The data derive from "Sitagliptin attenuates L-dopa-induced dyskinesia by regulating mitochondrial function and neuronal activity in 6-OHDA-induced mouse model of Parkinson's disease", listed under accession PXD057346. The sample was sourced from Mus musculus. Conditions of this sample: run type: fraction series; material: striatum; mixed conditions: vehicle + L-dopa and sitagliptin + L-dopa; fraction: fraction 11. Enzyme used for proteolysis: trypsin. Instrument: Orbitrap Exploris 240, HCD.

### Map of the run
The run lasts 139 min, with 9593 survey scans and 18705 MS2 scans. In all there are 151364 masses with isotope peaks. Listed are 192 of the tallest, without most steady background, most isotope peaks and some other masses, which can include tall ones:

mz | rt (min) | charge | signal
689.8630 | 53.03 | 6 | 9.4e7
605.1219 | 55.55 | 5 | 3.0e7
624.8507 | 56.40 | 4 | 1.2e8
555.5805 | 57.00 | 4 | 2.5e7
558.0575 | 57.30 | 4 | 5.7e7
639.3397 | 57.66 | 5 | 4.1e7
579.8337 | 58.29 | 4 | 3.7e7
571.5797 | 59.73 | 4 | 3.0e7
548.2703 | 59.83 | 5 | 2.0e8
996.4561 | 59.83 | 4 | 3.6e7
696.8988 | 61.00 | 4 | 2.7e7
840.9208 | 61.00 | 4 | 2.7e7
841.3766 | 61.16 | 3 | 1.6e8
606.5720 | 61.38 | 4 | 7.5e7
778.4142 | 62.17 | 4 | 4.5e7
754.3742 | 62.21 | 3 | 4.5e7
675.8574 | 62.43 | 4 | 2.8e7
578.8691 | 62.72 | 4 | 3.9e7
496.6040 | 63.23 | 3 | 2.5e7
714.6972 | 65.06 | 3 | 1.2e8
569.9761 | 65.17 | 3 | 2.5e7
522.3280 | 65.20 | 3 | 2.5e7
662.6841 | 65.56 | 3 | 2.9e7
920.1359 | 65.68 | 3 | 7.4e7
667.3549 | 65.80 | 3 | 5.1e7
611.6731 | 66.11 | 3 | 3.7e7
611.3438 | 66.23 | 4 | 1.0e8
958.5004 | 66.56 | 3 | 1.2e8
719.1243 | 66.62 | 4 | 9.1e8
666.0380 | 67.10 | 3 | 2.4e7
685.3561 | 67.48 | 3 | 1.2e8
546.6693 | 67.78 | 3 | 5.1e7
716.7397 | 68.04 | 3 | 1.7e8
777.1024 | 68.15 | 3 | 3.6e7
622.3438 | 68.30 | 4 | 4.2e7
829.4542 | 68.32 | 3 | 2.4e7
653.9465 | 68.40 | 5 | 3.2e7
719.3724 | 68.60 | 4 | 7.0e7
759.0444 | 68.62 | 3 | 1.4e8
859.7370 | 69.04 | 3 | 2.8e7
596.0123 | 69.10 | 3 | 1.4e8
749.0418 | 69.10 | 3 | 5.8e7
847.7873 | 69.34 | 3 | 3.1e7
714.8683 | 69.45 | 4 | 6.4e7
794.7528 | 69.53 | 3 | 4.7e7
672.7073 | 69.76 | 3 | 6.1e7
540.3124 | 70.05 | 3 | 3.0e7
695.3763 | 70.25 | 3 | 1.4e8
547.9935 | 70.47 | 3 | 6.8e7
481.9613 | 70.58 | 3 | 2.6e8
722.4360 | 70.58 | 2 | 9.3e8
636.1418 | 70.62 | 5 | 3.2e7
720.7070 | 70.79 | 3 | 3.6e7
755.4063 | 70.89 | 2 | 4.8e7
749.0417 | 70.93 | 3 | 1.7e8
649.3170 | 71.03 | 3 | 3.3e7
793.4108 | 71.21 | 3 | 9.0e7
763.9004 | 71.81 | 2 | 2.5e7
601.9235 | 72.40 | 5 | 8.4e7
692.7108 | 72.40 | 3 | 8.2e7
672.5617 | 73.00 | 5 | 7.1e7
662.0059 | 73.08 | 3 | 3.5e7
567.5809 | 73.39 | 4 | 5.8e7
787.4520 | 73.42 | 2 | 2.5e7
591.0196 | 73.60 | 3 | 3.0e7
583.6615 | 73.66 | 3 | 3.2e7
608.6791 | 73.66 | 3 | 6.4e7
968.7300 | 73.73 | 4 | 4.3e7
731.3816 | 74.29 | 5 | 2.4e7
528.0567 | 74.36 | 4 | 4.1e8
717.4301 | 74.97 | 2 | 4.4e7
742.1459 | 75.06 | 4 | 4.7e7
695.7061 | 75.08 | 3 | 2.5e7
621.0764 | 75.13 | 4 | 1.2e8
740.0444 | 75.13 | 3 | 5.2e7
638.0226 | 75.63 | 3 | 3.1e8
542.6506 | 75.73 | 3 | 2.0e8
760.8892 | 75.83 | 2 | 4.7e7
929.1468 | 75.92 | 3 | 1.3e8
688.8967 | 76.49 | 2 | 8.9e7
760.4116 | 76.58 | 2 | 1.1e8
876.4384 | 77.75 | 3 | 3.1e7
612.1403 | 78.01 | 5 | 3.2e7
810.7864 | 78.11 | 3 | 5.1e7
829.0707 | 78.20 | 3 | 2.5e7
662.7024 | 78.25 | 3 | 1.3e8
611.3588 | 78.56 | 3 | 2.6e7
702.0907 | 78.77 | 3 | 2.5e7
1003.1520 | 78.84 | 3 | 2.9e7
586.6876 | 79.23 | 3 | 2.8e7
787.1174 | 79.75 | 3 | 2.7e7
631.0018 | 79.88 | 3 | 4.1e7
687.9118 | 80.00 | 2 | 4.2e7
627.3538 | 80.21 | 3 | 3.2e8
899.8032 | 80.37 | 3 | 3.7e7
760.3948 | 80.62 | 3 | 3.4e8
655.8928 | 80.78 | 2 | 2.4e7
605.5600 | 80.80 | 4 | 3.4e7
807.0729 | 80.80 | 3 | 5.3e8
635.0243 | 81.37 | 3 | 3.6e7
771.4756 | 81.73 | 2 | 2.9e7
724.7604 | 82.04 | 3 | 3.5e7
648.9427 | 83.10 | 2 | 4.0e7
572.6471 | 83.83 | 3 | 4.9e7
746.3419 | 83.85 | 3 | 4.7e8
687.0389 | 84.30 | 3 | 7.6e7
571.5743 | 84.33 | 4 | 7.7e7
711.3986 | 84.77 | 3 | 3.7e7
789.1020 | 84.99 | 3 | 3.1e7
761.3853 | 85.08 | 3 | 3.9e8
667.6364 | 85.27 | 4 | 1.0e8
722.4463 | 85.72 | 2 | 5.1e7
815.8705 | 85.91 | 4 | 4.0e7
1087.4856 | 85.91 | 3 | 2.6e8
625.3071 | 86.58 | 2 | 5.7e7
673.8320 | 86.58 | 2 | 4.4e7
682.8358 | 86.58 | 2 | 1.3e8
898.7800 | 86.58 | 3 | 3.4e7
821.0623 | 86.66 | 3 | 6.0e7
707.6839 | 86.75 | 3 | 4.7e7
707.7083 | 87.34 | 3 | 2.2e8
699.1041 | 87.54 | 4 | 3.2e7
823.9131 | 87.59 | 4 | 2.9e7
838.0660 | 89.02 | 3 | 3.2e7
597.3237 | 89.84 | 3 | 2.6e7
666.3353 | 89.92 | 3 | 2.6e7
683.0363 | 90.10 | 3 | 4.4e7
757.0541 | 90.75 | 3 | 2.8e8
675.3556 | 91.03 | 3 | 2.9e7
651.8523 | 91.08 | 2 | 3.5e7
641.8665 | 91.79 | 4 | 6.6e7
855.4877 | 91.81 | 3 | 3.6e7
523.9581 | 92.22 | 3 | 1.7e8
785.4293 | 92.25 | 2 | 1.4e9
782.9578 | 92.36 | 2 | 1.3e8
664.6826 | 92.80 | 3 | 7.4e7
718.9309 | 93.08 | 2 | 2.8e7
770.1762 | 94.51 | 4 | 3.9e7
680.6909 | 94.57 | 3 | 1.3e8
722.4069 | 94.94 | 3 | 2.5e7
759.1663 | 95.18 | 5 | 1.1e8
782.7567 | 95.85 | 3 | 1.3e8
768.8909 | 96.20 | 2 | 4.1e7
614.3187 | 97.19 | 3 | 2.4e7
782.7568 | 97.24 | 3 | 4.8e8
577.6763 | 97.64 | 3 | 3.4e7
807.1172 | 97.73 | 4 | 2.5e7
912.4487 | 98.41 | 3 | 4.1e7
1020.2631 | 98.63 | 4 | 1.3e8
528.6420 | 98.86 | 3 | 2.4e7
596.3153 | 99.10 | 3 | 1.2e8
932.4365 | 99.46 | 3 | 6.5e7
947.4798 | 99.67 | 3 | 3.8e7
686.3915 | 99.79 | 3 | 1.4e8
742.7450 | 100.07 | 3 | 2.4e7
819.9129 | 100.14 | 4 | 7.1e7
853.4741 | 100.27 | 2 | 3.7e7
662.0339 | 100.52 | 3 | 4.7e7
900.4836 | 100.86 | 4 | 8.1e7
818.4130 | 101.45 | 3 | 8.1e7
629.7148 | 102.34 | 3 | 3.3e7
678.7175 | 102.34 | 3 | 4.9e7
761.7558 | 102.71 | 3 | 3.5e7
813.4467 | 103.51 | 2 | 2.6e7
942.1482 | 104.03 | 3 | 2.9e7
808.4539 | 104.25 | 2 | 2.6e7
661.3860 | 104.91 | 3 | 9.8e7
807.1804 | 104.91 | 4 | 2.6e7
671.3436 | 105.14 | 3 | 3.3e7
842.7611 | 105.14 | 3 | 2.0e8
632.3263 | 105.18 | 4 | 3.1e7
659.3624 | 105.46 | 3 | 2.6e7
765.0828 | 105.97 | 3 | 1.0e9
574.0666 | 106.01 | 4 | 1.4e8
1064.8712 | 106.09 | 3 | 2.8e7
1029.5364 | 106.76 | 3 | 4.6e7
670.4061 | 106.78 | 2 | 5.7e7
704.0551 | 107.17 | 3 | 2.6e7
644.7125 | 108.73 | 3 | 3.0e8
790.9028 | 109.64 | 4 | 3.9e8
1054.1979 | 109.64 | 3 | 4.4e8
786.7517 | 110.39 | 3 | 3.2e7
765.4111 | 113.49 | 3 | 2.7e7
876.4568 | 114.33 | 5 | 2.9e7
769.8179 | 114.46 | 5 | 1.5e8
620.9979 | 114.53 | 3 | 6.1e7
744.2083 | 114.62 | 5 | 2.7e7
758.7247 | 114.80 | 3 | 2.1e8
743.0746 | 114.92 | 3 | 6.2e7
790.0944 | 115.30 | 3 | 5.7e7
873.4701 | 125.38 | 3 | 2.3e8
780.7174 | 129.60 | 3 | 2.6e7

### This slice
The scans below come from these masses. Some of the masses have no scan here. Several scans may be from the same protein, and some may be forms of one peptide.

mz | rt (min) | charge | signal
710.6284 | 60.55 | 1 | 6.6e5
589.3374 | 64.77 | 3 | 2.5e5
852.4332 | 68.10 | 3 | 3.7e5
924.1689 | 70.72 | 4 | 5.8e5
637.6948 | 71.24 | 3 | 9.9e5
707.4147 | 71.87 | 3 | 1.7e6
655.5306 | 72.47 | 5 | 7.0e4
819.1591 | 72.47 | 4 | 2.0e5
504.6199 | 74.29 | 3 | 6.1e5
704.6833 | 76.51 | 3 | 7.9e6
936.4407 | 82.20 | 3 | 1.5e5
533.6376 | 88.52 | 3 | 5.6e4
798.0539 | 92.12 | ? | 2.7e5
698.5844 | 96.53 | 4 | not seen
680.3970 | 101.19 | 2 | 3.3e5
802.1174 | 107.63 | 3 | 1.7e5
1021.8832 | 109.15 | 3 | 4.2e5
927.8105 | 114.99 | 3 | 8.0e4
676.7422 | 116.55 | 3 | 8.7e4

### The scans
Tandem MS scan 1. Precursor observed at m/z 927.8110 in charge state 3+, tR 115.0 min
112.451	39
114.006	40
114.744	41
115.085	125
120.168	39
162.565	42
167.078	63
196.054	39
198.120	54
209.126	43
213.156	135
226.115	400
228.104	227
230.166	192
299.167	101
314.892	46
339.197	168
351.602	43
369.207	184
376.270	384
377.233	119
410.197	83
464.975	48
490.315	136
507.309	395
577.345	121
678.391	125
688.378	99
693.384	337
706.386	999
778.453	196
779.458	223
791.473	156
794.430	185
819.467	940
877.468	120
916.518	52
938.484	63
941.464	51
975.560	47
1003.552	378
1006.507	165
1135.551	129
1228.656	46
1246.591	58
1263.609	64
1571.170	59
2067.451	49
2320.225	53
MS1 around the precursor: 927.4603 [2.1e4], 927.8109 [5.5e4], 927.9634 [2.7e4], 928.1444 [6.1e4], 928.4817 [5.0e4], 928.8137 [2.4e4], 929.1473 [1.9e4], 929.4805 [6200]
Proposed sequence: (+229.16)-FLSEIPSPQLLQEEM(+15.99)TWMK(+229.16), high, 99%
From: Ethanolamine kinase 1 (Etnk1, Q9D4V0)
Peak annotations: 376.270 [y1 +K(+229.16)] | 507.309 [y2 +M] | 693.384 [y3 +W] | 794.430 [y4 +T] | 941.464 [y5 +M(+15.99)] | 377.233 [b1 +(+229.16)-F] | 490.315 [b2 +L] | 577.345 [b3 +S] | 706.386 [b4 +E] | 819.467 [b5 +I] | 916.518 [b6 +P] | 1003.552 [b7 +S] | 1228.656 [b9 +PQ] | 877.468 [y5-CH4SO] | 1006.507 [y6-CH4SO] | 1135.551 [y7-CH4SO] | 1263.609 [y8-CH4SO] | 688.378 [b4-H2O] | 678.391 [a4] | 791.473 [a5] | 975.560 [a7] | 198.120 [internal-PQ-CO] | 226.115 [internal-PQ] | 339.197 [internal-PQL] | 410.197 [internal-PSPQ] | 230.166 [whole tag]

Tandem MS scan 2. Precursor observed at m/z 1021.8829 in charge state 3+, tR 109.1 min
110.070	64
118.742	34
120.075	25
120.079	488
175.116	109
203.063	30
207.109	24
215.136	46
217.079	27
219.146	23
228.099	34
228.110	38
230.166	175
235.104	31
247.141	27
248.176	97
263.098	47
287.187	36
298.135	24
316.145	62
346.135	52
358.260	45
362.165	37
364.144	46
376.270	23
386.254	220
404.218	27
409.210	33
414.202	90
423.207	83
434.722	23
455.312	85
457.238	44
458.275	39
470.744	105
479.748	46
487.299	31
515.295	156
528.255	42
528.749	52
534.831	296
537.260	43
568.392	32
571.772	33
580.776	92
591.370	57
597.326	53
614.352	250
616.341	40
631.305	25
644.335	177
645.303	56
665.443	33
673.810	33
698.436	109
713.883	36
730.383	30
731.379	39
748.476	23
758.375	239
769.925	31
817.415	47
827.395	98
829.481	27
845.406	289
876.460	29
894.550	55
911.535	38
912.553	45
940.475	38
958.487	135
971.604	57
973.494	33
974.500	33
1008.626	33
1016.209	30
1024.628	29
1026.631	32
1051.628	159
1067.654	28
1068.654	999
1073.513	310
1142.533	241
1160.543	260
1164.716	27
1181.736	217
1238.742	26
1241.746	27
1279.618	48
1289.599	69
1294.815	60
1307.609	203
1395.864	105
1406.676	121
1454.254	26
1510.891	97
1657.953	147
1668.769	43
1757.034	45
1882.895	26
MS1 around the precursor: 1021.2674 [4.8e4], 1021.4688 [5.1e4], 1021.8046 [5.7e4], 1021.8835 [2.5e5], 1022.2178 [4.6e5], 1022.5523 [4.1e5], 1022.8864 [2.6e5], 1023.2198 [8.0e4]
Proposed sequence: (+229.16)-GVEENSLDSFVFDTLIPK(+229.16)PITQR, high, 99%
From: Neuron navigator 3 (Nav3, Q80TN7)
Peak annotations: 175.116 [y1 +R] | 404.218 [y3 +TQ] | 614.352 [y5 +PI] | 971.604 [y6 +K(+229.16)] | 1068.654 [y7 +P] | 534.831 [y7++] | 1181.736 [y8 +I] | 591.370 [y8++] | 1294.815 [y9 +L] | 1395.864 [y10 +T] | 698.436 [y10++] | 1510.891 [y11 +D] | 1657.953 [y12 +F] | 829.481 [y12++] | 1757.034 [y13 +V] | 287.187 [b1 +(+229.16)-G] | 386.254 [b2 +V] | 515.295 [b3 +E] | 644.335 [b4 +E] | 758.375 [b5 +N] | 845.406 [b6 +S] | 958.487 [b7 +L] | 1073.513 [b8 +D] | 1160.543 [b9 +S] | 1307.609 [b10 +F] | 1406.676 [b11 +V] | 1668.769 [b13 +FD] | 1882.895 [b15 +TL] | 597.326 [y5-NH3] | 1051.628 [y7-NH3] | 1164.716 [y8-NH3] | 827.395 [b6-H2O] | 940.475 [b7-H2O] | 1142.533 [b9-H2O] | 1289.599 [b10-H2O] | 358.260 [a2] | 487.299 [a3] | 616.341 [a4] | 730.383 [a5] | 817.415 [a6] | 1279.618 [a10] | 1016.209 [precursor-NH3+++] | 203.063 [internal-DS] | 207.109 [internal-SF-CO] | 215.136 [internal-TL] | 217.079 [internal-DT] | 219.146 [internal-FV-CO] | 235.104 [internal-SF] | 247.141 [internal-FV] | 263.098 [internal-FD] | 298.135 [internal-SLD-H2O] | 316.145 [internal-SLD] | 346.135 [internal-FDT-H2O] | 362.165 [internal-VFD] | 364.144 [internal-FDT] | 455.312 [internal-PK(+229.16)] | 568.392 [internal-IPK(+229.16)] | 665.443 [internal-IPK(+229.16)P] | 894.550 [internal-PK(+229.16)PITQ] | 120.079 [immonium F] | 230.166 [whole tag]

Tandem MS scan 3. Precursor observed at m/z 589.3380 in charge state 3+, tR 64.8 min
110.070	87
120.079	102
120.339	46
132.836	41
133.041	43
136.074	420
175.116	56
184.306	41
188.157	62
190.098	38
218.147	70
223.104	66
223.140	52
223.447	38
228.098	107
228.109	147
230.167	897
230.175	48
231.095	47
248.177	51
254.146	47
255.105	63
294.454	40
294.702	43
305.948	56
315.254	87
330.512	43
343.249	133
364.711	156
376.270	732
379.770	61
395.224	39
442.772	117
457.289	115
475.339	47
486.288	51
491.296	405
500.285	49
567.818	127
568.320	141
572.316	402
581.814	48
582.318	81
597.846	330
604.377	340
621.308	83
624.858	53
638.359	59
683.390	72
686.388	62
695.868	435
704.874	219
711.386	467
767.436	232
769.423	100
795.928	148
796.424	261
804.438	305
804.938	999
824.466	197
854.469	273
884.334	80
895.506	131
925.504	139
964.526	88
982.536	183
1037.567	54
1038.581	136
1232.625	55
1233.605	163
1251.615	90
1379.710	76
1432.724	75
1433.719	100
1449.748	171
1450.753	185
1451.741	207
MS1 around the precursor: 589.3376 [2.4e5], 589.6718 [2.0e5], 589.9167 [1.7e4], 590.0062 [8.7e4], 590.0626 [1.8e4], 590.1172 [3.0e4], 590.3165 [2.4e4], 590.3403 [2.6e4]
Proposed sequence: (+229.16)-LNDRLASYLDK(+229.16), high, 99%
From: Keratin, type I cytoskeletal 10 (KRT10, P13645, Homo sapiens) (or a close relative), a common contaminant
Peak annotations: 376.270 [y1 +K(+229.16)] | 491.296 [y2 +D] | 604.377 [y3 +L] | 767.436 [y4 +Y] | 854.469 [y5 +S] | 925.504 [y6 +A] | 1038.581 [y7 +L] | 597.846 [y8++ +R] | 343.249 [b1 +(+229.16)-L] | 457.289 [b2 +N] | 572.316 [b3 +D] | 364.711 [b4++ +R] | 500.285 [b7++ +LAS] | 581.814 [b8++ +Y] | 638.359 [b9++ +L] | 695.868 [b10++ +D] | 711.386 [b4-NH3] | 824.466 [b5-NH3] | 895.506 [b6-NH3] | 982.536 [b7-NH3] | 315.254 [a1] | 136.074 [immonium Y] | 230.167 [whole tag]

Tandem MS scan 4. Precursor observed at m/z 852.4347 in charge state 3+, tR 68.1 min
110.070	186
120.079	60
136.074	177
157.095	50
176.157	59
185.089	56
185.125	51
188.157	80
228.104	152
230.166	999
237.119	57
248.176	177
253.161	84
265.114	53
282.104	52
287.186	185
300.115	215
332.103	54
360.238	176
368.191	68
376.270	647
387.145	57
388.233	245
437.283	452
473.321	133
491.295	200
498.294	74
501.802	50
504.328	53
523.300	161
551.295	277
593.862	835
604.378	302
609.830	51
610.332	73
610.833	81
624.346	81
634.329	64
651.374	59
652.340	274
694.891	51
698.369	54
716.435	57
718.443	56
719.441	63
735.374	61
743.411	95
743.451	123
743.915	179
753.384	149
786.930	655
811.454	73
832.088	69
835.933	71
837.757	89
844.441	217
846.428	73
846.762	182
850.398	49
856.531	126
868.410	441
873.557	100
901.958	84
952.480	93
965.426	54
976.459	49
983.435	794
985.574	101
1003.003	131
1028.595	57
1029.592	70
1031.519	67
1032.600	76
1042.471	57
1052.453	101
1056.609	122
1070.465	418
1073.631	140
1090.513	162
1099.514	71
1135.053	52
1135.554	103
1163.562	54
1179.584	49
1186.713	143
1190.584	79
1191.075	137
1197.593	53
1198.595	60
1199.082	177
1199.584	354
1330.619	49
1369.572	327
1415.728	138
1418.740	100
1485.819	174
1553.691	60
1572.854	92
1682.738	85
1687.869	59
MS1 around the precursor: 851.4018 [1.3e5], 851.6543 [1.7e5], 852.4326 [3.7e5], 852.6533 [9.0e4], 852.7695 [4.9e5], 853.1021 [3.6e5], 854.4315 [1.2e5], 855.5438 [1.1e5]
Proposed sequence: (+229.16)-GTYTTDDSPSDIAEIRLDK(+229.16), high, 99%
From: E3 ubiquitin-protein ligase MYCBP2 (Mycbp2, Q7TPH6)
Peak annotations: 376.270 [y1 +K(+229.16)] | 491.295 [y2 +D] | 604.378 [y3 +L] | 873.557 [y5 +IR] | 437.283 [y5++] | 501.802 [y6++ +E] | 1073.631 [y7 +A] | 1186.713 [y8 +I] | 593.862 [y8++] | 651.374 [y9++ +D] | 694.891 [y10++ +S] | 1485.819 [y11 +P] | 743.411 [y11++] | 1572.854 [y12 +S] | 786.930 [y12++] | 1687.869 [y13 +D] | 844.441 [y13++] | 901.958 [y14++ +D] | 952.480 [y15++ +T] | 1003.003 [y16++ +T] | 1135.053 [y18++ +TY] | 287.186 [b1 +(+229.16)-G] | 388.233 [b2 +T] | 551.295 [b3 +Y] | 652.340 [b4 +T] | 753.384 [b5 +T] | 868.410 [b6 +D] | 983.435 [b7 +D] | 1070.465 [b8 +S] | 1369.572 [b11 +PSD] | 1553.691 [b13 +IA] | 1682.738 [b14 +E] | 976.459 [b16++ +IR] | 1090.513 [b18++ +LD] | 743.451 [y4-NH3] | 856.531 [y5-NH3] | 985.574 [y6-NH3] | 1056.609 [y7-NH3] | 835.933 [y13-NH3++] | 634.329 [b4-H2O] | 735.374 [b5-H2O] | 850.398 [b6-H2O] | 965.426 [b7-H2O] | 1052.453 [b8-H2O] | 360.238 [a2] | 523.300 [a3] | 624.346 [a4] | 1042.471 [a8] | 846.428 [precursor-H2O+++] | 846.762 [precursor-NH3+++] | 157.095 [internal-SP-CO] | 185.089 [internal-SP] | 185.125 [internal-IA] | 237.119 [internal-TY-CO] | 265.114 [internal-TY] | 282.104 [internal-DSP-H2O] | 300.115 [internal-DSP] | 332.103 [internal-TDD] | 387.145 [internal-DSPS] | 498.294 [internal-IRLD] | 136.074 [immonium Y] | 230.166 [whole tag] | 1135.554 [y18++ isotope]

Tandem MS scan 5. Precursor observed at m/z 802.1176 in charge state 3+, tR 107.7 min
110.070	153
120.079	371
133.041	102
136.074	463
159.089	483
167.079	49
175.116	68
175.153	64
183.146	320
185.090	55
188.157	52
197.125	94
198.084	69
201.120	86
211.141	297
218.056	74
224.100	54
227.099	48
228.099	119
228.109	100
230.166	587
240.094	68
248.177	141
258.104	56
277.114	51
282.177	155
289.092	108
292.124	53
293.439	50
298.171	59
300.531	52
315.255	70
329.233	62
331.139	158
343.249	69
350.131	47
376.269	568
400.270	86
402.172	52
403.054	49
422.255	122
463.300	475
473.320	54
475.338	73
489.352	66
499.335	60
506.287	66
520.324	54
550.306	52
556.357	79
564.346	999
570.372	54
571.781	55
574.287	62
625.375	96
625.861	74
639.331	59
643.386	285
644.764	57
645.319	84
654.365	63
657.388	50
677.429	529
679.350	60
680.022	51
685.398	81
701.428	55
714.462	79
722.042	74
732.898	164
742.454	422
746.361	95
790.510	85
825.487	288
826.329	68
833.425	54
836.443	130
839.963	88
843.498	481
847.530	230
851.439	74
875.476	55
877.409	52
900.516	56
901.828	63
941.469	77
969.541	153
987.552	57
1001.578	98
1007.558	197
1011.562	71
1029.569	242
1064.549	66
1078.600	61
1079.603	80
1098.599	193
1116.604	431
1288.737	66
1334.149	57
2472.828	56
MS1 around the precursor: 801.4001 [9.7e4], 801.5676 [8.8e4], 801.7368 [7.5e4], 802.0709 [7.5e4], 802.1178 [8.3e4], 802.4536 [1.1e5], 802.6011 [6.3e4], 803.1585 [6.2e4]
Proposed sequence: (+229.16)-IGVGSVTWSPLAC(+57.02)GLITSK(+229.16), high, 99%
From: Voltage-gated potassium channel subunit beta-3 (Kcnab3, P97382)
Peak annotations: 376.269 [y1 +K(+229.16)] | 463.300 [y2 +S] | 564.346 [y3 +T] | 677.429 [y4 +I] | 790.510 [y5 +L] | 847.530 [y6 +G] | 1007.558 [y7 +C(+57.02)] | 1078.600 [y8 +A] | 1288.737 [y10 +PL] | 343.249 [b1 +(+229.16)-I] | 400.270 [b2 +G] | 499.335 [b3 +V] | 556.357 [b4 +G] | 643.386 [b5 +S] | 742.454 [b6 +V] | 843.498 [b7 +T] | 1029.569 [b8 +W] | 1116.604 [b9 +S] | 625.375 [b5-H2O] | 825.487 [b7-H2O] | 1011.562 [b8-H2O] | 1098.599 [b9-H2O] | 315.255 [a1] | 714.462 [a6] | 1001.578 [a8] | 167.079 [internal-SP-H2O] | 183.146 [internal-PL-CO] | 185.090 [internal-SP] | 201.120 [internal-VT] | 211.141 [internal-PL] | 218.056 [internal-C(+57.02)G] | 282.177 [internal-PLA] | 289.092 [internal-AC(+57.02)G] | 298.171 [internal-SPL] | 331.139 [internal-C(+57.02)GL] | 402.172 [internal-LAC(+57.02)G] | 133.041 [immonium C(cam)] | 159.089 [immonium W] | 230.166 [whole tag] | 1079.603 [y8 isotope]

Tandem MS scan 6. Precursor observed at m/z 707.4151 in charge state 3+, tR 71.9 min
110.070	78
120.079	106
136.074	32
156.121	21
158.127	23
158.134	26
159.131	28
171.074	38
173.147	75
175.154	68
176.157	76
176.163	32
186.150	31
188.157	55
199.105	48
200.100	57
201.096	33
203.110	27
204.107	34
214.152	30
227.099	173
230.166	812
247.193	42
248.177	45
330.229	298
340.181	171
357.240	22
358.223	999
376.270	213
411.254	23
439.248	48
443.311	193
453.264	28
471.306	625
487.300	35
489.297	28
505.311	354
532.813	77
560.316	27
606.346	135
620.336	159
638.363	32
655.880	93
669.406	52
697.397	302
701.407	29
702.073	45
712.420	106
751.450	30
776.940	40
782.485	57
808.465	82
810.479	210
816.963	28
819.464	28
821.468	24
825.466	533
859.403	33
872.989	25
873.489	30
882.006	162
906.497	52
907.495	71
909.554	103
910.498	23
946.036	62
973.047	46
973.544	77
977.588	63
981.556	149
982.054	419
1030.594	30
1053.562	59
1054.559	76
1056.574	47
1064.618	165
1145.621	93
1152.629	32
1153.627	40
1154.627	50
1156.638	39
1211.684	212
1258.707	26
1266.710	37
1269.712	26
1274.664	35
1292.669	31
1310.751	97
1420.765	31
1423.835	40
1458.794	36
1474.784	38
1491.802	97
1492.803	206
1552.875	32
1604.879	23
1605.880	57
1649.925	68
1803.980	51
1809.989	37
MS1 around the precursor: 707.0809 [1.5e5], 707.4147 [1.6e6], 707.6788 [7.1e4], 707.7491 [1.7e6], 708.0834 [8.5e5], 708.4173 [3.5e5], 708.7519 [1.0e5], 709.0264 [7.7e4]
Proposed sequence: (+229.16)-QLPEIVFSK(+229.16)DEK(+229.16), high, 99%
From: Protein GPR107 (Gpr107, Q8BUV8)
Peak annotations: 376.270 [y1 +K(+229.16)] | 505.311 [y2 +E] | 620.336 [y3 +D] | 977.588 [y4 +K(+229.16)] | 489.297 [y4++] | 1064.618 [y5 +S] | 532.813 [y5++] | 1211.684 [y6 +F] | 606.346 [y6++] | 1310.751 [y7 +V] | 655.880 [y7++] | 1423.835 [y8 +I] | 712.420 [y8++] | 1552.875 [y9 +E] | 776.940 [y9++] | 1649.925 [y10 +P] | 825.466 [y10++] | 882.006 [y11++ +L] | 358.223 [b1 +(+229.16)-Q] | 471.306 [b2 +L] | 697.397 [b4 +PE] | 810.479 [b5 +I] | 909.554 [b6 +V] | 808.465 [b10++] | 872.989 [b11++ +E] | 487.300 [y2-H2O] | 873.489 [y11-NH3++] | 330.229 [a1] | 443.311 [a2] | 669.406 [a4] | 782.485 [a5] | 701.407 [precursor-H2O+++] | 199.105 [internal-PE-CO] | 227.099 [internal-PE] | 340.181 [internal-LPE] | 439.248 [internal-PEIV] | 453.264 [internal-LPEI] | 560.316 [internal-SK(+229.16)D] | 120.079 [immonium F] | 230.166 [whole tag]

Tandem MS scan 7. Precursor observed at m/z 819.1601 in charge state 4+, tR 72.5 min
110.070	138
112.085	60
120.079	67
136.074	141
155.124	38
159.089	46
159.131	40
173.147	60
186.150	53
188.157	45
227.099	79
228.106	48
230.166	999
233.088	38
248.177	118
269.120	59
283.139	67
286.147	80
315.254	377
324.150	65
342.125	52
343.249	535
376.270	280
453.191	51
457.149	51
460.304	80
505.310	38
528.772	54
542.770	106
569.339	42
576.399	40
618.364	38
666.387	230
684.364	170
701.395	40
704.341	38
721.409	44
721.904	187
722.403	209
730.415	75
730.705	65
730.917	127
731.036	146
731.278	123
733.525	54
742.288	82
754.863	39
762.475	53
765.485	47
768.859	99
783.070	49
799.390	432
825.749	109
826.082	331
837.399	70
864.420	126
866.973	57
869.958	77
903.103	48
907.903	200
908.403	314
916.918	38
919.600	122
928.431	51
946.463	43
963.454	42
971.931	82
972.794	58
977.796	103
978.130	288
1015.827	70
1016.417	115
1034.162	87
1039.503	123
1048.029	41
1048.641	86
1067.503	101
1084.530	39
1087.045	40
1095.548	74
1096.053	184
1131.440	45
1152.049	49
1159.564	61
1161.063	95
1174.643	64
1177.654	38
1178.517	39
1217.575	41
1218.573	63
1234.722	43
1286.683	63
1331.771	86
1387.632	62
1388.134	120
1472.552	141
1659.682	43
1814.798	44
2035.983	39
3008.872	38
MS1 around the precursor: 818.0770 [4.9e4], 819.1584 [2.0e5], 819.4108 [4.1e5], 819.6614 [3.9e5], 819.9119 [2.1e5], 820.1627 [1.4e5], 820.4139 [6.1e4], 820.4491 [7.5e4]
Proposed sequence: (+229.16)-LPEDDERPPEEYDQPWEWK(+229.16)K(+229.16), high, 99%
From: SH2 domain-containing adapter protein F (Shf, Q8CG80)
Peak annotations: 376.270 [y1 +K(+229.16)] | 733.525 [y2 +K(+229.16)] | 919.600 [y3 +W] | 460.304 [y3++] | 1048.641 [y4 +E] | 1234.722 [y5 +W] | 1331.771 [y6 +P] | 666.387 [y6++] | 730.415 [y7++ +Q] | 1095.548 [y13++] | 730.705 [y13+++] | 825.749 [y15+++ +ER] | 977.796 [y19+++] | 343.249 [b1 +(+229.16)-L] | 569.339 [b3 +PE] | 684.364 [b4 +D] | 799.390 [b5 +D] | 928.431 [b6 +E] | 1084.530 [b7 +R] | 542.770 [b7++] | 704.341 [b10++ +PPE] | 768.859 [b11++ +E] | 1814.798 [b13 +YD] | 907.903 [b13++] | 971.931 [b14++ +Q] | 721.409 [y7-H2O++] | 721.904 [y7-NH3++] | 1087.045 [y13-NH3++] | 1067.503 [b7-NH3] | 315.254 [a1] | 324.150 [internal-PPE] | 342.125 [internal-PED] | 453.191 [internal-PPEE] | 457.149 [internal-PEDD] | 731.278 [internal-PPEEYD] | 742.288 [internal-PEDDER] | 112.085 [immonium R-NH3] | 136.074 [immonium Y] | 159.089 [immonium W] | 230.166 [whole tag] | 722.403 [y7-NH3++ isotope] | 730.917 [y7++ isotope] | 731.036 [y13+++ isotope] | 908.403 [b13++ isotope] | 978.130 [y19+++ isotope] | 1096.053 [y13++ isotope]

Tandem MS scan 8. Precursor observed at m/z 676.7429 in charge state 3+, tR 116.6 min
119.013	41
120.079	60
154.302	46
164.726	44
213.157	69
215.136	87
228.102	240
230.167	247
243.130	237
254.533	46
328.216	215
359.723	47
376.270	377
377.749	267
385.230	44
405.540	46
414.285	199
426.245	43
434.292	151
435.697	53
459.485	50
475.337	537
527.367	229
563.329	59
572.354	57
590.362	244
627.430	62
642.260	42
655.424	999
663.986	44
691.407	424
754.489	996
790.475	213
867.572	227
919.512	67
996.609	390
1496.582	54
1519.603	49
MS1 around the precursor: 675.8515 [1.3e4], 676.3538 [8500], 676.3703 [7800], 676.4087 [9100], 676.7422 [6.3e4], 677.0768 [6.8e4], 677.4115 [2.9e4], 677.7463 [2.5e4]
Proposed sequence: (+229.16)-ALIQVLELEVTDVK(+229.16), high, 99%
From: TELO2-interacting protein 1 homolog (Tti1, Q91V83)
Peak annotations: 376.270 [y1 +K(+229.16)] | 475.337 [y2 +V] | 590.362 [y3 +D] | 691.407 [y4 +T] | 790.475 [y5 +V] | 919.512 [y6 +E] | 414.285 [b2 +(+229.16)-AL] | 527.367 [b3 +I] | 655.424 [b4 +Q] | 754.489 [b5 +V] | 867.572 [b6 +L] | 996.609 [b7 +E] | 572.354 [y3-H2O] | 627.430 [a4] | 213.157 [internal-VL] | 215.136 [internal-LE-CO] | 243.130 [internal-LE] | 230.167 [whole tag]

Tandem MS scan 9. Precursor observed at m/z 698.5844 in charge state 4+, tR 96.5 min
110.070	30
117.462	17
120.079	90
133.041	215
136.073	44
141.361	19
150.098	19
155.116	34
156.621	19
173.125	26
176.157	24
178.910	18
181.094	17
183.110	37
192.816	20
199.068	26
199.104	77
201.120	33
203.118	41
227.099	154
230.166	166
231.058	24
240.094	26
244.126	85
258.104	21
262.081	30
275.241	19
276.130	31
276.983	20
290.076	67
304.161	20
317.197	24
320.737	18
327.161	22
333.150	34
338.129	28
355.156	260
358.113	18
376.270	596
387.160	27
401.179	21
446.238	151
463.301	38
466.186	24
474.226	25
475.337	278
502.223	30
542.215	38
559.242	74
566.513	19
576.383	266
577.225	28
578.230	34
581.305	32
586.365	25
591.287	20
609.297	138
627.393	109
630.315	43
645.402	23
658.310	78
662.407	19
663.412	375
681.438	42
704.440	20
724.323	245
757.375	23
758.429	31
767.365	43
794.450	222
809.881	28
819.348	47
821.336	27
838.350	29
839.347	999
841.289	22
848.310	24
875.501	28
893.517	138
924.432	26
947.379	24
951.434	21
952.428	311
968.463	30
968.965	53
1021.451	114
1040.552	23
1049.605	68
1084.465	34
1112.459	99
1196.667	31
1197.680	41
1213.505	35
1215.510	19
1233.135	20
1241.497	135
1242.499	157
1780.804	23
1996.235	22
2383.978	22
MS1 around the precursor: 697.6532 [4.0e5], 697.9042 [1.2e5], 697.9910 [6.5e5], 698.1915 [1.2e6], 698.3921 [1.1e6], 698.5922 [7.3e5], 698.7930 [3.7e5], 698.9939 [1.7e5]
Proposed sequence: (+229.16)-SEYDDLC(+57.02)EPEQFGVVMSTVK(+229.16), high, 99%
From: Protein diaphanous homolog 2 (Diaph2, O70566)
Peak annotations: 376.270 [y1 +K(+229.16)] | 475.337 [y2 +V] | 576.383 [y3 +T] | 663.412 [y4 +S] | 794.450 [y5 +M] | 893.517 [y6 +V] | 1049.605 [y8 +GV] | 1196.667 [y9 +F] | 317.197 [b1 +(+229.16)-S] | 446.238 [b2 +E] | 609.297 [b3 +Y] | 724.323 [b4 +D] | 839.347 [b5 +D] | 952.428 [b6 +L] | 1112.459 [b7 +C(+57.02)] | 1241.497 [b8 +E] | 645.402 [y4-H2O] | 875.501 [y6-H2O] | 591.287 [b3-H2O] | 821.336 [b5-H2O] | 581.305 [a3] | 924.432 [a6] | 1084.465 [a7] | 1213.505 [a8] | 173.125 [internal-TV-CO] | 183.110 [internal-TV-H2O] | 199.104 [internal-EP-CO] | 201.120 [internal-TV] | 227.099 [internal-EP] | 231.058 [internal-DD] | 240.094 [internal-EQ-H2O] | 258.104 [internal-EQ] | 262.081 [internal-C(+57.02)E-CO] | 276.130 [internal-QF] | 290.076 [internal-C(+57.02)E] | 304.161 [internal-FGV] | 333.150 [internal-QFG] | 355.156 [internal-PEQ] | 502.223 [internal-PEQF] | 559.242 [internal-PEQFG] | 658.310 [internal-PEQFGV] | 120.079 [immonium F] | 133.041 [immonium C(cam)] | 136.073 [immonium Y] | 230.166 [whole tag] | 1197.680 [y9 isotope] | 1242.499 [b8 isotope]

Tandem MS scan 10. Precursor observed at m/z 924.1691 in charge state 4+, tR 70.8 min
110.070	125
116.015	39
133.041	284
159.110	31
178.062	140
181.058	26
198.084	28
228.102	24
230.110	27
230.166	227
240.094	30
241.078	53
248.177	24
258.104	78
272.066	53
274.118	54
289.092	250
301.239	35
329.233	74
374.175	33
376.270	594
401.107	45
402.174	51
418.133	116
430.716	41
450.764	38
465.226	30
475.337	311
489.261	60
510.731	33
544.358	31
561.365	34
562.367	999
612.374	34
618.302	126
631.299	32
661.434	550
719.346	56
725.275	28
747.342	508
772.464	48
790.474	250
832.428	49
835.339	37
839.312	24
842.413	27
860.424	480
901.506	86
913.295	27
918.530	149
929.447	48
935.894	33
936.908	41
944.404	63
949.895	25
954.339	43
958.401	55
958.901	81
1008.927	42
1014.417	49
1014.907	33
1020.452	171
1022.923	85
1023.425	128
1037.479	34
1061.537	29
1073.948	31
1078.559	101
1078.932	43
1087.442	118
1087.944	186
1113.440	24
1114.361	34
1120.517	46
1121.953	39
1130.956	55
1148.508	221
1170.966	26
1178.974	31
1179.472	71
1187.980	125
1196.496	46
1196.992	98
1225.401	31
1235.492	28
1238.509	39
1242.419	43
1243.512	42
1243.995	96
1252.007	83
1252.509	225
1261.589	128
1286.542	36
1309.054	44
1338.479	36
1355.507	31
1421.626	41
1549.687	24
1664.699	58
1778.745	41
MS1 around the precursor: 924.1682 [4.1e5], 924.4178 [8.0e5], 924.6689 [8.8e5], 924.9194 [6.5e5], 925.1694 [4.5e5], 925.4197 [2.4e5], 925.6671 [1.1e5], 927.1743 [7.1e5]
Proposed sequence: (+229.16)-VC(+57.02)EEIC(+57.02)QLC(+57.02)QDNHEESNQLC(+57.02)QEVSVK(+229.16), high, 99%
From: Inositol hexakisphosphate and diphosphoinositol-pentakisphosphate kinase 1 (Ppip5k1, A2ARP1)
Peak annotations: 376.270 [y1 +K(+229.16)] | 475.337 [y2 +V] | 562.367 [y3 +S] | 661.434 [y4 +V] | 790.474 [y5 +E] | 918.530 [y6 +Q] | 1078.559 [y7 +C(+57.02)] | 329.233 [b1 +(+229.16)-V] | 489.261 [b2 +C(+57.02)] | 618.302 [b3 +E] | 747.342 [b4 +E] | 860.424 [b5 +I] | 1020.452 [b6 +C(+57.02)] | 1148.508 [b7 +Q] | 1261.589 [b8 +L] | 1421.626 [b9 +C(+57.02)] | 1549.687 [b10 +Q] | 1664.699 [b11 +D] | 1778.745 [b12 +N] | 958.401 [b13++ +H] | 1022.923 [b14++ +E] | 1087.442 [b15++ +E] | 1130.956 [b16++ +S] | 1187.980 [b17++ +N] | 1252.007 [b18++ +Q] | 544.358 [y3-H2O] | 772.464 [y5-H2O] | 901.506 [y6-NH3] | 450.764 [y6-H2O++] | 1061.537 [y7-NH3] | 842.413 [b5-H2O] | 949.895 [b13-NH3++] | 1014.417 [b14-NH3++] | 1078.932 [b15-NH3++] | 1121.953 [b16-H2O++] | 1178.974 [b17-H2O++] | 1179.472 [b17-NH3++] | 301.239 [a1] | 719.346 [a4] | 832.428 [a5] | 1120.517 [a7] | 230.110 [internal-QE-CO] | 240.094 [internal-QE-H2O] | 258.104 [internal-QE] | 274.118 [internal-IC(+57.02)] | 289.092 [internal-C(+57.02)Q] | 402.174 [internal-IC(+57.02)Q] | 418.133 [internal-C(+57.02)QE] | 110.070 [immonium H] | 133.041 [immonium C(cam)] | 230.166 [whole tag] | 958.901 [b13++ isotope] | 1023.425 [b14++ isotope] | 1087.944 [b15++ isotope] | 1252.509 [b18++ isotope]

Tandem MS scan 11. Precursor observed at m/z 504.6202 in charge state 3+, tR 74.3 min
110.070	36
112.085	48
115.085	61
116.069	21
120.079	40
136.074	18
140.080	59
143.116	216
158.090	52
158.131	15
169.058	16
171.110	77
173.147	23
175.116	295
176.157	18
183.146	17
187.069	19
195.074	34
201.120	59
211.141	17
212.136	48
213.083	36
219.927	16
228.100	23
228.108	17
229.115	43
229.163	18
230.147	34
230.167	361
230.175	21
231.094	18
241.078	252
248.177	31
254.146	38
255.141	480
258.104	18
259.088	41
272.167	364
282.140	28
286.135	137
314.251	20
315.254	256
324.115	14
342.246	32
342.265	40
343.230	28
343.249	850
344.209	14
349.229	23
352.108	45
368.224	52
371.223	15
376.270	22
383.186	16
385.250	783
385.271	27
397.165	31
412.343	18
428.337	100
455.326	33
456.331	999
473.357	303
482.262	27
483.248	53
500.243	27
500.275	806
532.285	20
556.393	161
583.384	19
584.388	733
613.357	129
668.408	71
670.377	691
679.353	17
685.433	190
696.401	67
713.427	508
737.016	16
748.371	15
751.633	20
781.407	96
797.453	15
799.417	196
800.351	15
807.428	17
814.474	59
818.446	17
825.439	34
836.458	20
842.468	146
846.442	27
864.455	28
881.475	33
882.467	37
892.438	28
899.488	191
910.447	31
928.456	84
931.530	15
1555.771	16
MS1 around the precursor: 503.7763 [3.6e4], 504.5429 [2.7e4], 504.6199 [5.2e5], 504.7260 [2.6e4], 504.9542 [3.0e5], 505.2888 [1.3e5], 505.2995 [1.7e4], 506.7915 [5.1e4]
Proposed sequence: (+229.16)-ILQEEGIDLPR, high, 99%
From: Inositol hexakisphosphate and diphosphoinositol-pentakisphosphate kinase 1 (Ppip5k1, A2ARP1)
Peak annotations: 175.116 [y1 +R] | 272.167 [y2 +P] | 385.250 [y3 +L] | 500.275 [y4 +D] | 613.357 [y5 +I] | 670.377 [y6 +G] | 799.417 [y7 +E] | 928.456 [y8 +E] | 343.249 [b1 +(+229.16)-I] | 456.331 [b2 +L] | 584.388 [b3 +Q] | 713.427 [b4 +E] | 842.468 [b5 +E] | 899.488 [b6 +G] | 158.090 [y1-NH3] | 255.141 [y2-NH3] | 368.224 [y3-NH3] | 482.262 [y4-H2O] | 483.248 [y4-NH3] | 781.407 [y7-H2O] | 910.447 [y8-H2O] | 696.401 [b4-NH3] | 825.439 [b5-NH3] | 881.475 [b6-H2O] | 882.467 [b6-NH3] | 315.254 [a1] | 428.337 [a2] | 556.393 [a3] | 685.433 [a4] | 814.474 [a5] | 143.116 [internal-GI-CO] | 169.058 [internal-EG-H2O] | 171.110 [internal-GI] | 183.146 [internal-LP-CO] | 187.069 [internal-EG] | 201.120 [internal-ID-CO] | 211.141 [internal-LP] | 229.115 [internal-ID] | 231.094 [internal-EE-CO] | 241.078 [internal-EE-H2O] | 258.104 [internal-QE] | 259.088 [internal-EE] | 286.135 [internal-GID] | 112.085 [immonium R-NH3] | 230.167 [whole tag]

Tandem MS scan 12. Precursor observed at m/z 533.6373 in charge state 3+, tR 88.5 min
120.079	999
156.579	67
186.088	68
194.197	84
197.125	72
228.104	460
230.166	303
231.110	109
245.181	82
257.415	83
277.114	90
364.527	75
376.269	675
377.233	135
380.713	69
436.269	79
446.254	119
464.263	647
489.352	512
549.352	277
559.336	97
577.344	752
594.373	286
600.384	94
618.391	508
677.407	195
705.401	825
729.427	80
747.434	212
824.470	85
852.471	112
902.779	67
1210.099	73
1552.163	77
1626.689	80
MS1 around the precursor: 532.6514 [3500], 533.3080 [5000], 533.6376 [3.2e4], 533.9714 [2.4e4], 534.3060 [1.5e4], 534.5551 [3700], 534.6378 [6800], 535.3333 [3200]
Proposed sequence: (+229.16)-FSLQFEELK(+229.16), high, 99%
From: Receptor-type tyrosine-protein phosphatase O (Ptpro, E9Q612)
Peak annotations: 376.269 [y1 +K(+229.16)] | 489.352 [y2 +L] | 245.181 [y2++] | 618.391 [y3 +E] | 747.434 [y4 +E] | 377.233 [b1 +(+229.16)-F] | 464.263 [b2 +S] | 577.344 [b3 +L] | 705.401 [b4 +Q] | 852.471 [b5 +F] | 600.384 [y3-H2O] | 729.427 [y4-H2O] | 446.254 [b2-H2O] | 559.336 [b3-H2O] | 436.269 [a2] | 549.352 [a3] | 677.407 [a4] | 824.470 [a5] | 277.114 [internal-FE] | 120.079 [immonium F] | 230.166 [whole tag]

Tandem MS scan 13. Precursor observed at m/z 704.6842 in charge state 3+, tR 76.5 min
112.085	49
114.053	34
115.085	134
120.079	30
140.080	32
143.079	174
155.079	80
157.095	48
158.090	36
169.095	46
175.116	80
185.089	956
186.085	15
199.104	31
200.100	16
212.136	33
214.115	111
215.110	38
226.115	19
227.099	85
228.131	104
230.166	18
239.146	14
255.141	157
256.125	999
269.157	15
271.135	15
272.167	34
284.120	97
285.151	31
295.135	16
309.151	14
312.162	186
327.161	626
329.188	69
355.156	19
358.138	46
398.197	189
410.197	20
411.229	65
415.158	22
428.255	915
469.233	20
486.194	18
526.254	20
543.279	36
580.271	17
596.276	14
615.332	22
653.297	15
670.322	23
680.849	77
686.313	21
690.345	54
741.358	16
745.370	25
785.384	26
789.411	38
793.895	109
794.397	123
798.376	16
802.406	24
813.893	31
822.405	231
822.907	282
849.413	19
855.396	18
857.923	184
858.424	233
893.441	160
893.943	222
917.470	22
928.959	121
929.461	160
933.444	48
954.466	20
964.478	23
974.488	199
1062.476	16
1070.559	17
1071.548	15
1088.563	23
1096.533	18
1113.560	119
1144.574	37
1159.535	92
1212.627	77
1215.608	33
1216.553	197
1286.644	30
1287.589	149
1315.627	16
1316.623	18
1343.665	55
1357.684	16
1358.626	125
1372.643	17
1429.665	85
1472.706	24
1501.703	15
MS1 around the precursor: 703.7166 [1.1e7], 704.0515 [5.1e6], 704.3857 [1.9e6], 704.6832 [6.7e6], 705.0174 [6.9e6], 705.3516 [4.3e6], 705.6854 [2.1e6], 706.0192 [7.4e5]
Proposed sequence: (+42.01)-AAAAAAGPEMVRGQVFDVGPR, high, 99%
From: Mitogen-activated protein kinase 1 (Mapk1, P63085)
Peak annotations: 175.116 [y1 +R] | 272.167 [y2 +P] | 329.188 [y3 +G] | 428.255 [y4 +V] | 543.279 [y5 +D] | 690.345 [y6 +F] | 789.411 [y7 +V] | 917.470 [y8 +Q] | 974.488 [y9 +G] | 615.332 [y11++ +VR] | 680.849 [y12++ +M] | 745.370 [y13++ +E] | 793.895 [y14++ +P] | 822.405 [y15++ +G] | 857.923 [y16++ +A] | 893.441 [y17++ +A] | 928.959 [y18++ +A] | 964.478 [y19++ +A] | 114.053 [b1 +(+42.01)-A] | 185.089 [b2 +A] | 256.125 [b3 +A] | 327.161 [b4 +A] | 398.197 [b5 +A] | 469.233 [b6 +A] | 526.254 [b7 +G] | 785.384 [b16++] | 158.090 [y1-NH3] | 255.141 [y2-NH3] | 312.162 [y3-NH3] | 411.229 [y4-NH3] | 1113.560 [y10-NH3] | 1212.627 [y11-NH3] | 1343.665 [y12-NH3] | 1472.706 [y13-NH3] | 813.893 [y15-NH3++] | 849.413 [y16-NH3++] | 309.151 [b4-H2O] | 157.095 [a2] | 228.131 [a3] | 115.085 [internal-AA-CO] | 143.079 [internal-AA] | 155.079 [internal-GP] | 186.085 [internal-GQ] | 199.104 [internal-PE-CO] | 200.100 [internal-AAG] | 214.115 [internal-AAA] | 226.115 [internal-AGP] | 227.099 [internal-PE] | 271.135 [internal-AAAG] | 284.120 [internal-GPE] | 285.151 [internal-GQV] | 355.156 [internal-AGPE] | 358.138 [internal-PEM] | 415.158 [internal-GPEM] | 670.322 [internal-PEMVRG] | 112.085 [immonium R-NH3] | 120.079 [immonium F] | 794.397 [y14++ isotope] | 822.907 [y15++ isotope] | 858.424 [y16++ isotope] | 893.943 [y17++ isotope] | 929.461 [y18++ isotope]

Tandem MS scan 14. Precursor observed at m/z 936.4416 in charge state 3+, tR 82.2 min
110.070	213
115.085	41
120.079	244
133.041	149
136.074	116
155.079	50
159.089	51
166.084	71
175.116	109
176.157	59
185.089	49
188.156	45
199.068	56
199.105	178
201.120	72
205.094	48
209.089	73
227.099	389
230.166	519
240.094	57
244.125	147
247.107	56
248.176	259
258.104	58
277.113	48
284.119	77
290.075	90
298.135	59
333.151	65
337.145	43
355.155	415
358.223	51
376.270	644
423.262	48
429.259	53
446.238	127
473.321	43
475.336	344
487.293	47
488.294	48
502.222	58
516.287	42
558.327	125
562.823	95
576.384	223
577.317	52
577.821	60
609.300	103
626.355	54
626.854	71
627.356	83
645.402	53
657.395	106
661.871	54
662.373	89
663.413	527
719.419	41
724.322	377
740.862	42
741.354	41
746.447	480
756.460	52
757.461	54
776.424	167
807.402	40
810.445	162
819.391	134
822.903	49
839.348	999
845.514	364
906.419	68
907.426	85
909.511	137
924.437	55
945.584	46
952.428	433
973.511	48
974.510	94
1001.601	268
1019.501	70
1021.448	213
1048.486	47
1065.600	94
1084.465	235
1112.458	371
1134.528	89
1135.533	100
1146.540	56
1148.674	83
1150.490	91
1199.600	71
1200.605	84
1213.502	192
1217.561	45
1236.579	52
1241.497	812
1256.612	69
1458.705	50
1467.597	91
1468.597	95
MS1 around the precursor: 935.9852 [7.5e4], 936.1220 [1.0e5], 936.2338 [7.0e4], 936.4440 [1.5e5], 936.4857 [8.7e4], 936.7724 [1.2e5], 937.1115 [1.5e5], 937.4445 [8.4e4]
Relative to scan 9, the neutral mass is about 15.99 Da heavier. The peaks in common include that scan's b5, b6, b7, b8, y1, y2, y3 and y4. Moved by the same mass: that scan's y5 to 810.445, y6 to 909.511, y8 to 1065.600.
Proposed sequence: (+229.16)-SEYDDLC(+57.02)EPEQFGVVM(+15.99)STVK(+229.16), high, 99%
From: Protein diaphanous homolog 2 (Diaph2, O70566)
Peak annotations: 376.270 [y1 +K(+229.16)] | 475.336 [y2 +V] | 576.384 [y3 +T] | 663.413 [y4 +S] | 810.445 [y5 +M(+15.99)] | 909.511 [y6 +V] | 1065.600 [y8 +GV] | 446.238 [b2 +(+229.16)-SE] | 609.300 [b3 +Y] | 724.322 [b4 +D] | 839.348 [b5 +D] | 952.428 [b6 +L] | 1112.458 [b7 +C(+57.02)] | 1241.497 [b8 +E] | 1467.597 [b10 +PE] | 645.402 [y4-H2O] | 746.447 [y5-CH4SO] | 845.514 [y6-CH4SO] | 1001.601 [y8-CH4SO] | 1148.674 [y9-CH4SO] | 924.437 [a6] | 1084.465 [a7] | 1213.502 [a8] | 199.105 [internal-EP-CO] | 201.120 [internal-TV] | 205.094 [internal-FG] | 209.089 [internal-EP-H2O] | 227.099 [internal-EP] | 240.094 [internal-EQ-H2O] | 247.107 [internal-VM(+15.99)] | 258.104 [internal-EQ] | 290.075 [internal-C(+57.02)E] | 333.151 [internal-QFG] | 337.145 [internal-PEQ-H2O] | 355.155 [internal-PEQ] | 502.222 [internal-PEQF] | 120.079 [immonium F] | 133.041 [immonium C(cam)] | 136.074 [immonium Y] | 230.166 [whole tag] | 1468.597 [b10 isotope]

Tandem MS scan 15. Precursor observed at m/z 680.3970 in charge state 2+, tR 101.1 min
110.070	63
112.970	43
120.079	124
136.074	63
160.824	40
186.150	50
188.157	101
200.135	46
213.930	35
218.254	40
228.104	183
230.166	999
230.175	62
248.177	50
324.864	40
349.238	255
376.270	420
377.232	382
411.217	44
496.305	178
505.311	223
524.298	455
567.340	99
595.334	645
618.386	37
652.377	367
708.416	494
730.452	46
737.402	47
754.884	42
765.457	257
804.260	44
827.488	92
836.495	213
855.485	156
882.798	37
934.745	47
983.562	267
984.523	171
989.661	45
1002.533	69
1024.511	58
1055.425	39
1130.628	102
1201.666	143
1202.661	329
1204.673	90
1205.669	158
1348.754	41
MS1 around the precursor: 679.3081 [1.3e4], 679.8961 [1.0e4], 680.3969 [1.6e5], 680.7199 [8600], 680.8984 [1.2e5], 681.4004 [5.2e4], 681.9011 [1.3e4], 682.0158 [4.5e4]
Proposed sequence: (+229.16)-FFALFEK(+229.16), high, 99%
From: Inositol hexakisphosphate and diphosphoinositol-pentakisphosphate kinase 1 (Ppip5k1, A2ARP1)
Peak annotations: 376.270 [y1 +K(+229.16)] | 505.311 [y2 +E] | 652.377 [y3 +F] | 765.457 [y4 +L] | 836.495 [y5 +A] | 983.562 [y6 +F] | 377.232 [b1 +(+229.16)-F] | 524.298 [b2 +F] | 595.334 [b3 +A] | 708.416 [b4 +L] | 855.485 [b5 +F] | 984.523 [b6 +E] | 349.238 [a1] | 496.305 [a2] | 567.340 [a3] | 827.488 [a5] | 120.079 [immonium F] | 230.166 [whole tag]

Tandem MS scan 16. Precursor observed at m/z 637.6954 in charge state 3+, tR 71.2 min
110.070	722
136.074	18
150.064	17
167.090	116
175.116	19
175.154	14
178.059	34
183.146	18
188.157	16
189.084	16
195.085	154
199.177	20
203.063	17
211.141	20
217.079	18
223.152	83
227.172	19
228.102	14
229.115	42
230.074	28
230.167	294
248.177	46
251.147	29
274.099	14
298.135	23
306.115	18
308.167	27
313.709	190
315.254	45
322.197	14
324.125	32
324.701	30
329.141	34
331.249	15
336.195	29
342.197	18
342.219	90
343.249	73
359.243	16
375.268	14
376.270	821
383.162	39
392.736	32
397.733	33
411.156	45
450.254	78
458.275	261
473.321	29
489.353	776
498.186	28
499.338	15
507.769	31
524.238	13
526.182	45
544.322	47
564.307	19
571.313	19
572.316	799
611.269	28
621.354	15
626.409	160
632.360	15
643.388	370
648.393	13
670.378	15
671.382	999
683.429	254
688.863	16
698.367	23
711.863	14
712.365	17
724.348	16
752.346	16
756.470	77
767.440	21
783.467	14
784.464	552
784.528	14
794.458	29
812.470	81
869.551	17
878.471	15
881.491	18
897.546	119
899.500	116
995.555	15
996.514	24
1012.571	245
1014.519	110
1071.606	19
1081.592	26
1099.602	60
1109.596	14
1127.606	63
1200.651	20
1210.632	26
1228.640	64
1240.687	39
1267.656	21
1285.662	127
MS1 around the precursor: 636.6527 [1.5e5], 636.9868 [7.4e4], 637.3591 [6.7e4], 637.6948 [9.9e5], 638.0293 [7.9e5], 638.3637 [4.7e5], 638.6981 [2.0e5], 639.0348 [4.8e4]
Proposed sequence: (+229.16)-LDNVLLDSEGHIK(+229.16), high, 99%
From: Protein kinase C iota type (Prkci, Q62074)
Peak annotations: 376.270 [y1 +K(+229.16)] | 489.353 [y2 +I] | 626.409 [y3 +H] | 313.709 [y3++] | 683.429 [y4 +G] | 342.219 [y4++] | 812.470 [y5 +E] | 899.500 [y6 +S] | 450.254 [y6++] | 1014.519 [y7 +D] | 507.769 [y7++] | 1127.606 [y8 +L] | 564.307 [y8++] | 1240.687 [y9 +L] | 670.378 [y10++ +V] | 343.249 [b1 +(+229.16)-L] | 458.275 [b2 +D] | 572.316 [b3 +N] | 671.382 [b4 +V] | 784.464 [b5 +L] | 897.546 [b6 +L] | 1012.571 [b7 +D] | 1099.602 [b8 +S] | 1228.640 [b9 +E] | 1285.662 [b10 +G] | 711.863 [b11++ +H] | 359.243 [y1-NH3] | 794.458 [y5-H2O] | 397.733 [y5-H2O++] | 881.491 [y6-H2O] | 996.514 [y7-H2O] | 1109.596 [y8-H2O] | 767.440 [b5-NH3] | 1081.592 [b8-H2O] | 1210.632 [b9-H2O] | 1267.656 [b10-H2O] | 315.254 [a1] | 544.322 [a3] | 643.388 [a4] | 756.470 [a5] | 869.551 [a6] | 1071.606 [a8] | 1200.651 [a9] | 167.090 [internal-GH-CO] | 189.084 [internal-SE-CO] | 195.085 [internal-GH] | 199.177 [internal-LL-CO] | 203.063 [internal-DS] | 217.079 [internal-SE] | 223.152 [internal-HI-CO] | 227.172 [internal-LL] | 229.115 [internal-LD] | 230.074 [internal-DN] | 251.147 [internal-HI] | 274.099 [internal-SEG] | 306.115 [internal-EGH-H2O] | 308.167 [internal-GHI] | 324.125 [internal-EGH] | 329.141 [internal-DNV] | 342.197 [internal-LLD] | 411.156 [internal-SEGH] | 110.070 [immonium H] | 230.167 [whole tag] | 712.365 [b11++ isotope]

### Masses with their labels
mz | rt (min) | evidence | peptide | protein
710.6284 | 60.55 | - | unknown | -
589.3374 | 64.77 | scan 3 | (+229.16)-LNDRLASYLDK(+229.16) | KRT10 of Homo sapiens (or a close relative), a contaminant
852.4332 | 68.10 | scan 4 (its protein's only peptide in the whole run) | (+229.16)-GTYTTDDSPSDIAEIRLDK(+229.16) | Mycbp2 (rests on one peptide)
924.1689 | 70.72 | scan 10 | (+229.16)-VC(+57.02)EEIC(+57.02)QLC(+57.02)QDNHEESNQLC(+57.02)QEVSVK(+229.16) | Ppip5k1
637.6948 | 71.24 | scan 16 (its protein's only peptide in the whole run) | (+229.16)-LDNVLLDSEGHIK(+229.16) | Prkci (rests on one peptide)
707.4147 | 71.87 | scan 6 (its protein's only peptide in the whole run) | (+229.16)-QLPEIVFSK(+229.16)DEK(+229.16) | Gpr107 (rests on one peptide)
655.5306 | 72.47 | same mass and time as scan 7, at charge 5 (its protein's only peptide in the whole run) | (+229.16)-LPEDDERPPEEYDQPWEWK(+229.16)K(+229.16) | Shf (rests on one peptide)
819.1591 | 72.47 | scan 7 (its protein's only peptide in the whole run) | (+229.16)-LPEDDERPPEEYDQPWEWK(+229.16)K(+229.16) | Shf (rests on one peptide)
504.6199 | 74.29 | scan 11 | (+229.16)-ILQEEGIDLPR | Ppip5k1
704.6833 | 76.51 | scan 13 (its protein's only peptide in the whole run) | (+42.01)-AAAAAAGPEMVRGQVFDVGPR | Mapk1 (rests on one peptide)
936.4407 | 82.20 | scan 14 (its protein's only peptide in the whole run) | (+229.16)-SEYDDLC(+57.02)EPEQFGVVM(+15.99)STVK(+229.16) | Diaph2 (rests on one peptide)
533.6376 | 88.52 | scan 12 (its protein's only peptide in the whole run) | (+229.16)-FSLQFEELK(+229.16) | Ptpro (rests on one peptide)
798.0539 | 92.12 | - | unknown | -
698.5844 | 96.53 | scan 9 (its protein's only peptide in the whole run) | (+229.16)-SEYDDLC(+57.02)EPEQFGVVMSTVK(+229.16) | Diaph2 (rests on one peptide)
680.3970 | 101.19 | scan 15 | (+229.16)-FFALFEK(+229.16) | Ppip5k1
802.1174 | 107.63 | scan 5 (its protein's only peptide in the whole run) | (+229.16)-IGVGSVTWSPLAC(+57.02)GLITSK(+229.16) | Kcnab3 (rests on one peptide)
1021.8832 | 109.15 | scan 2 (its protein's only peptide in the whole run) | (+229.16)-GVEENSLDSFVFDTLIPK(+229.16)PITQR | Nav3 (rests on one peptide)
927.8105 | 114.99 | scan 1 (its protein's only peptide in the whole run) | (+229.16)-FLSEIPSPQLLQEEM(+15.99)TWMK(+229.16) | Etnk1 (rests on one peptide)
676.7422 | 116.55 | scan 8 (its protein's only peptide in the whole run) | (+229.16)-ALIQVLELEVTDVK(+229.16) | Tti1 (rests on one peptide)

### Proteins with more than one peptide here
- Scans 10, 11 and 15: 3 peptides of Inositol hexakisphosphate and diphosphoinositol-pentakisphosphate kinase 1 (Ppip5k1, A2ARP1). These scans cover residues 151-161, 418-424 and 1311-1336 of its 1436 residues.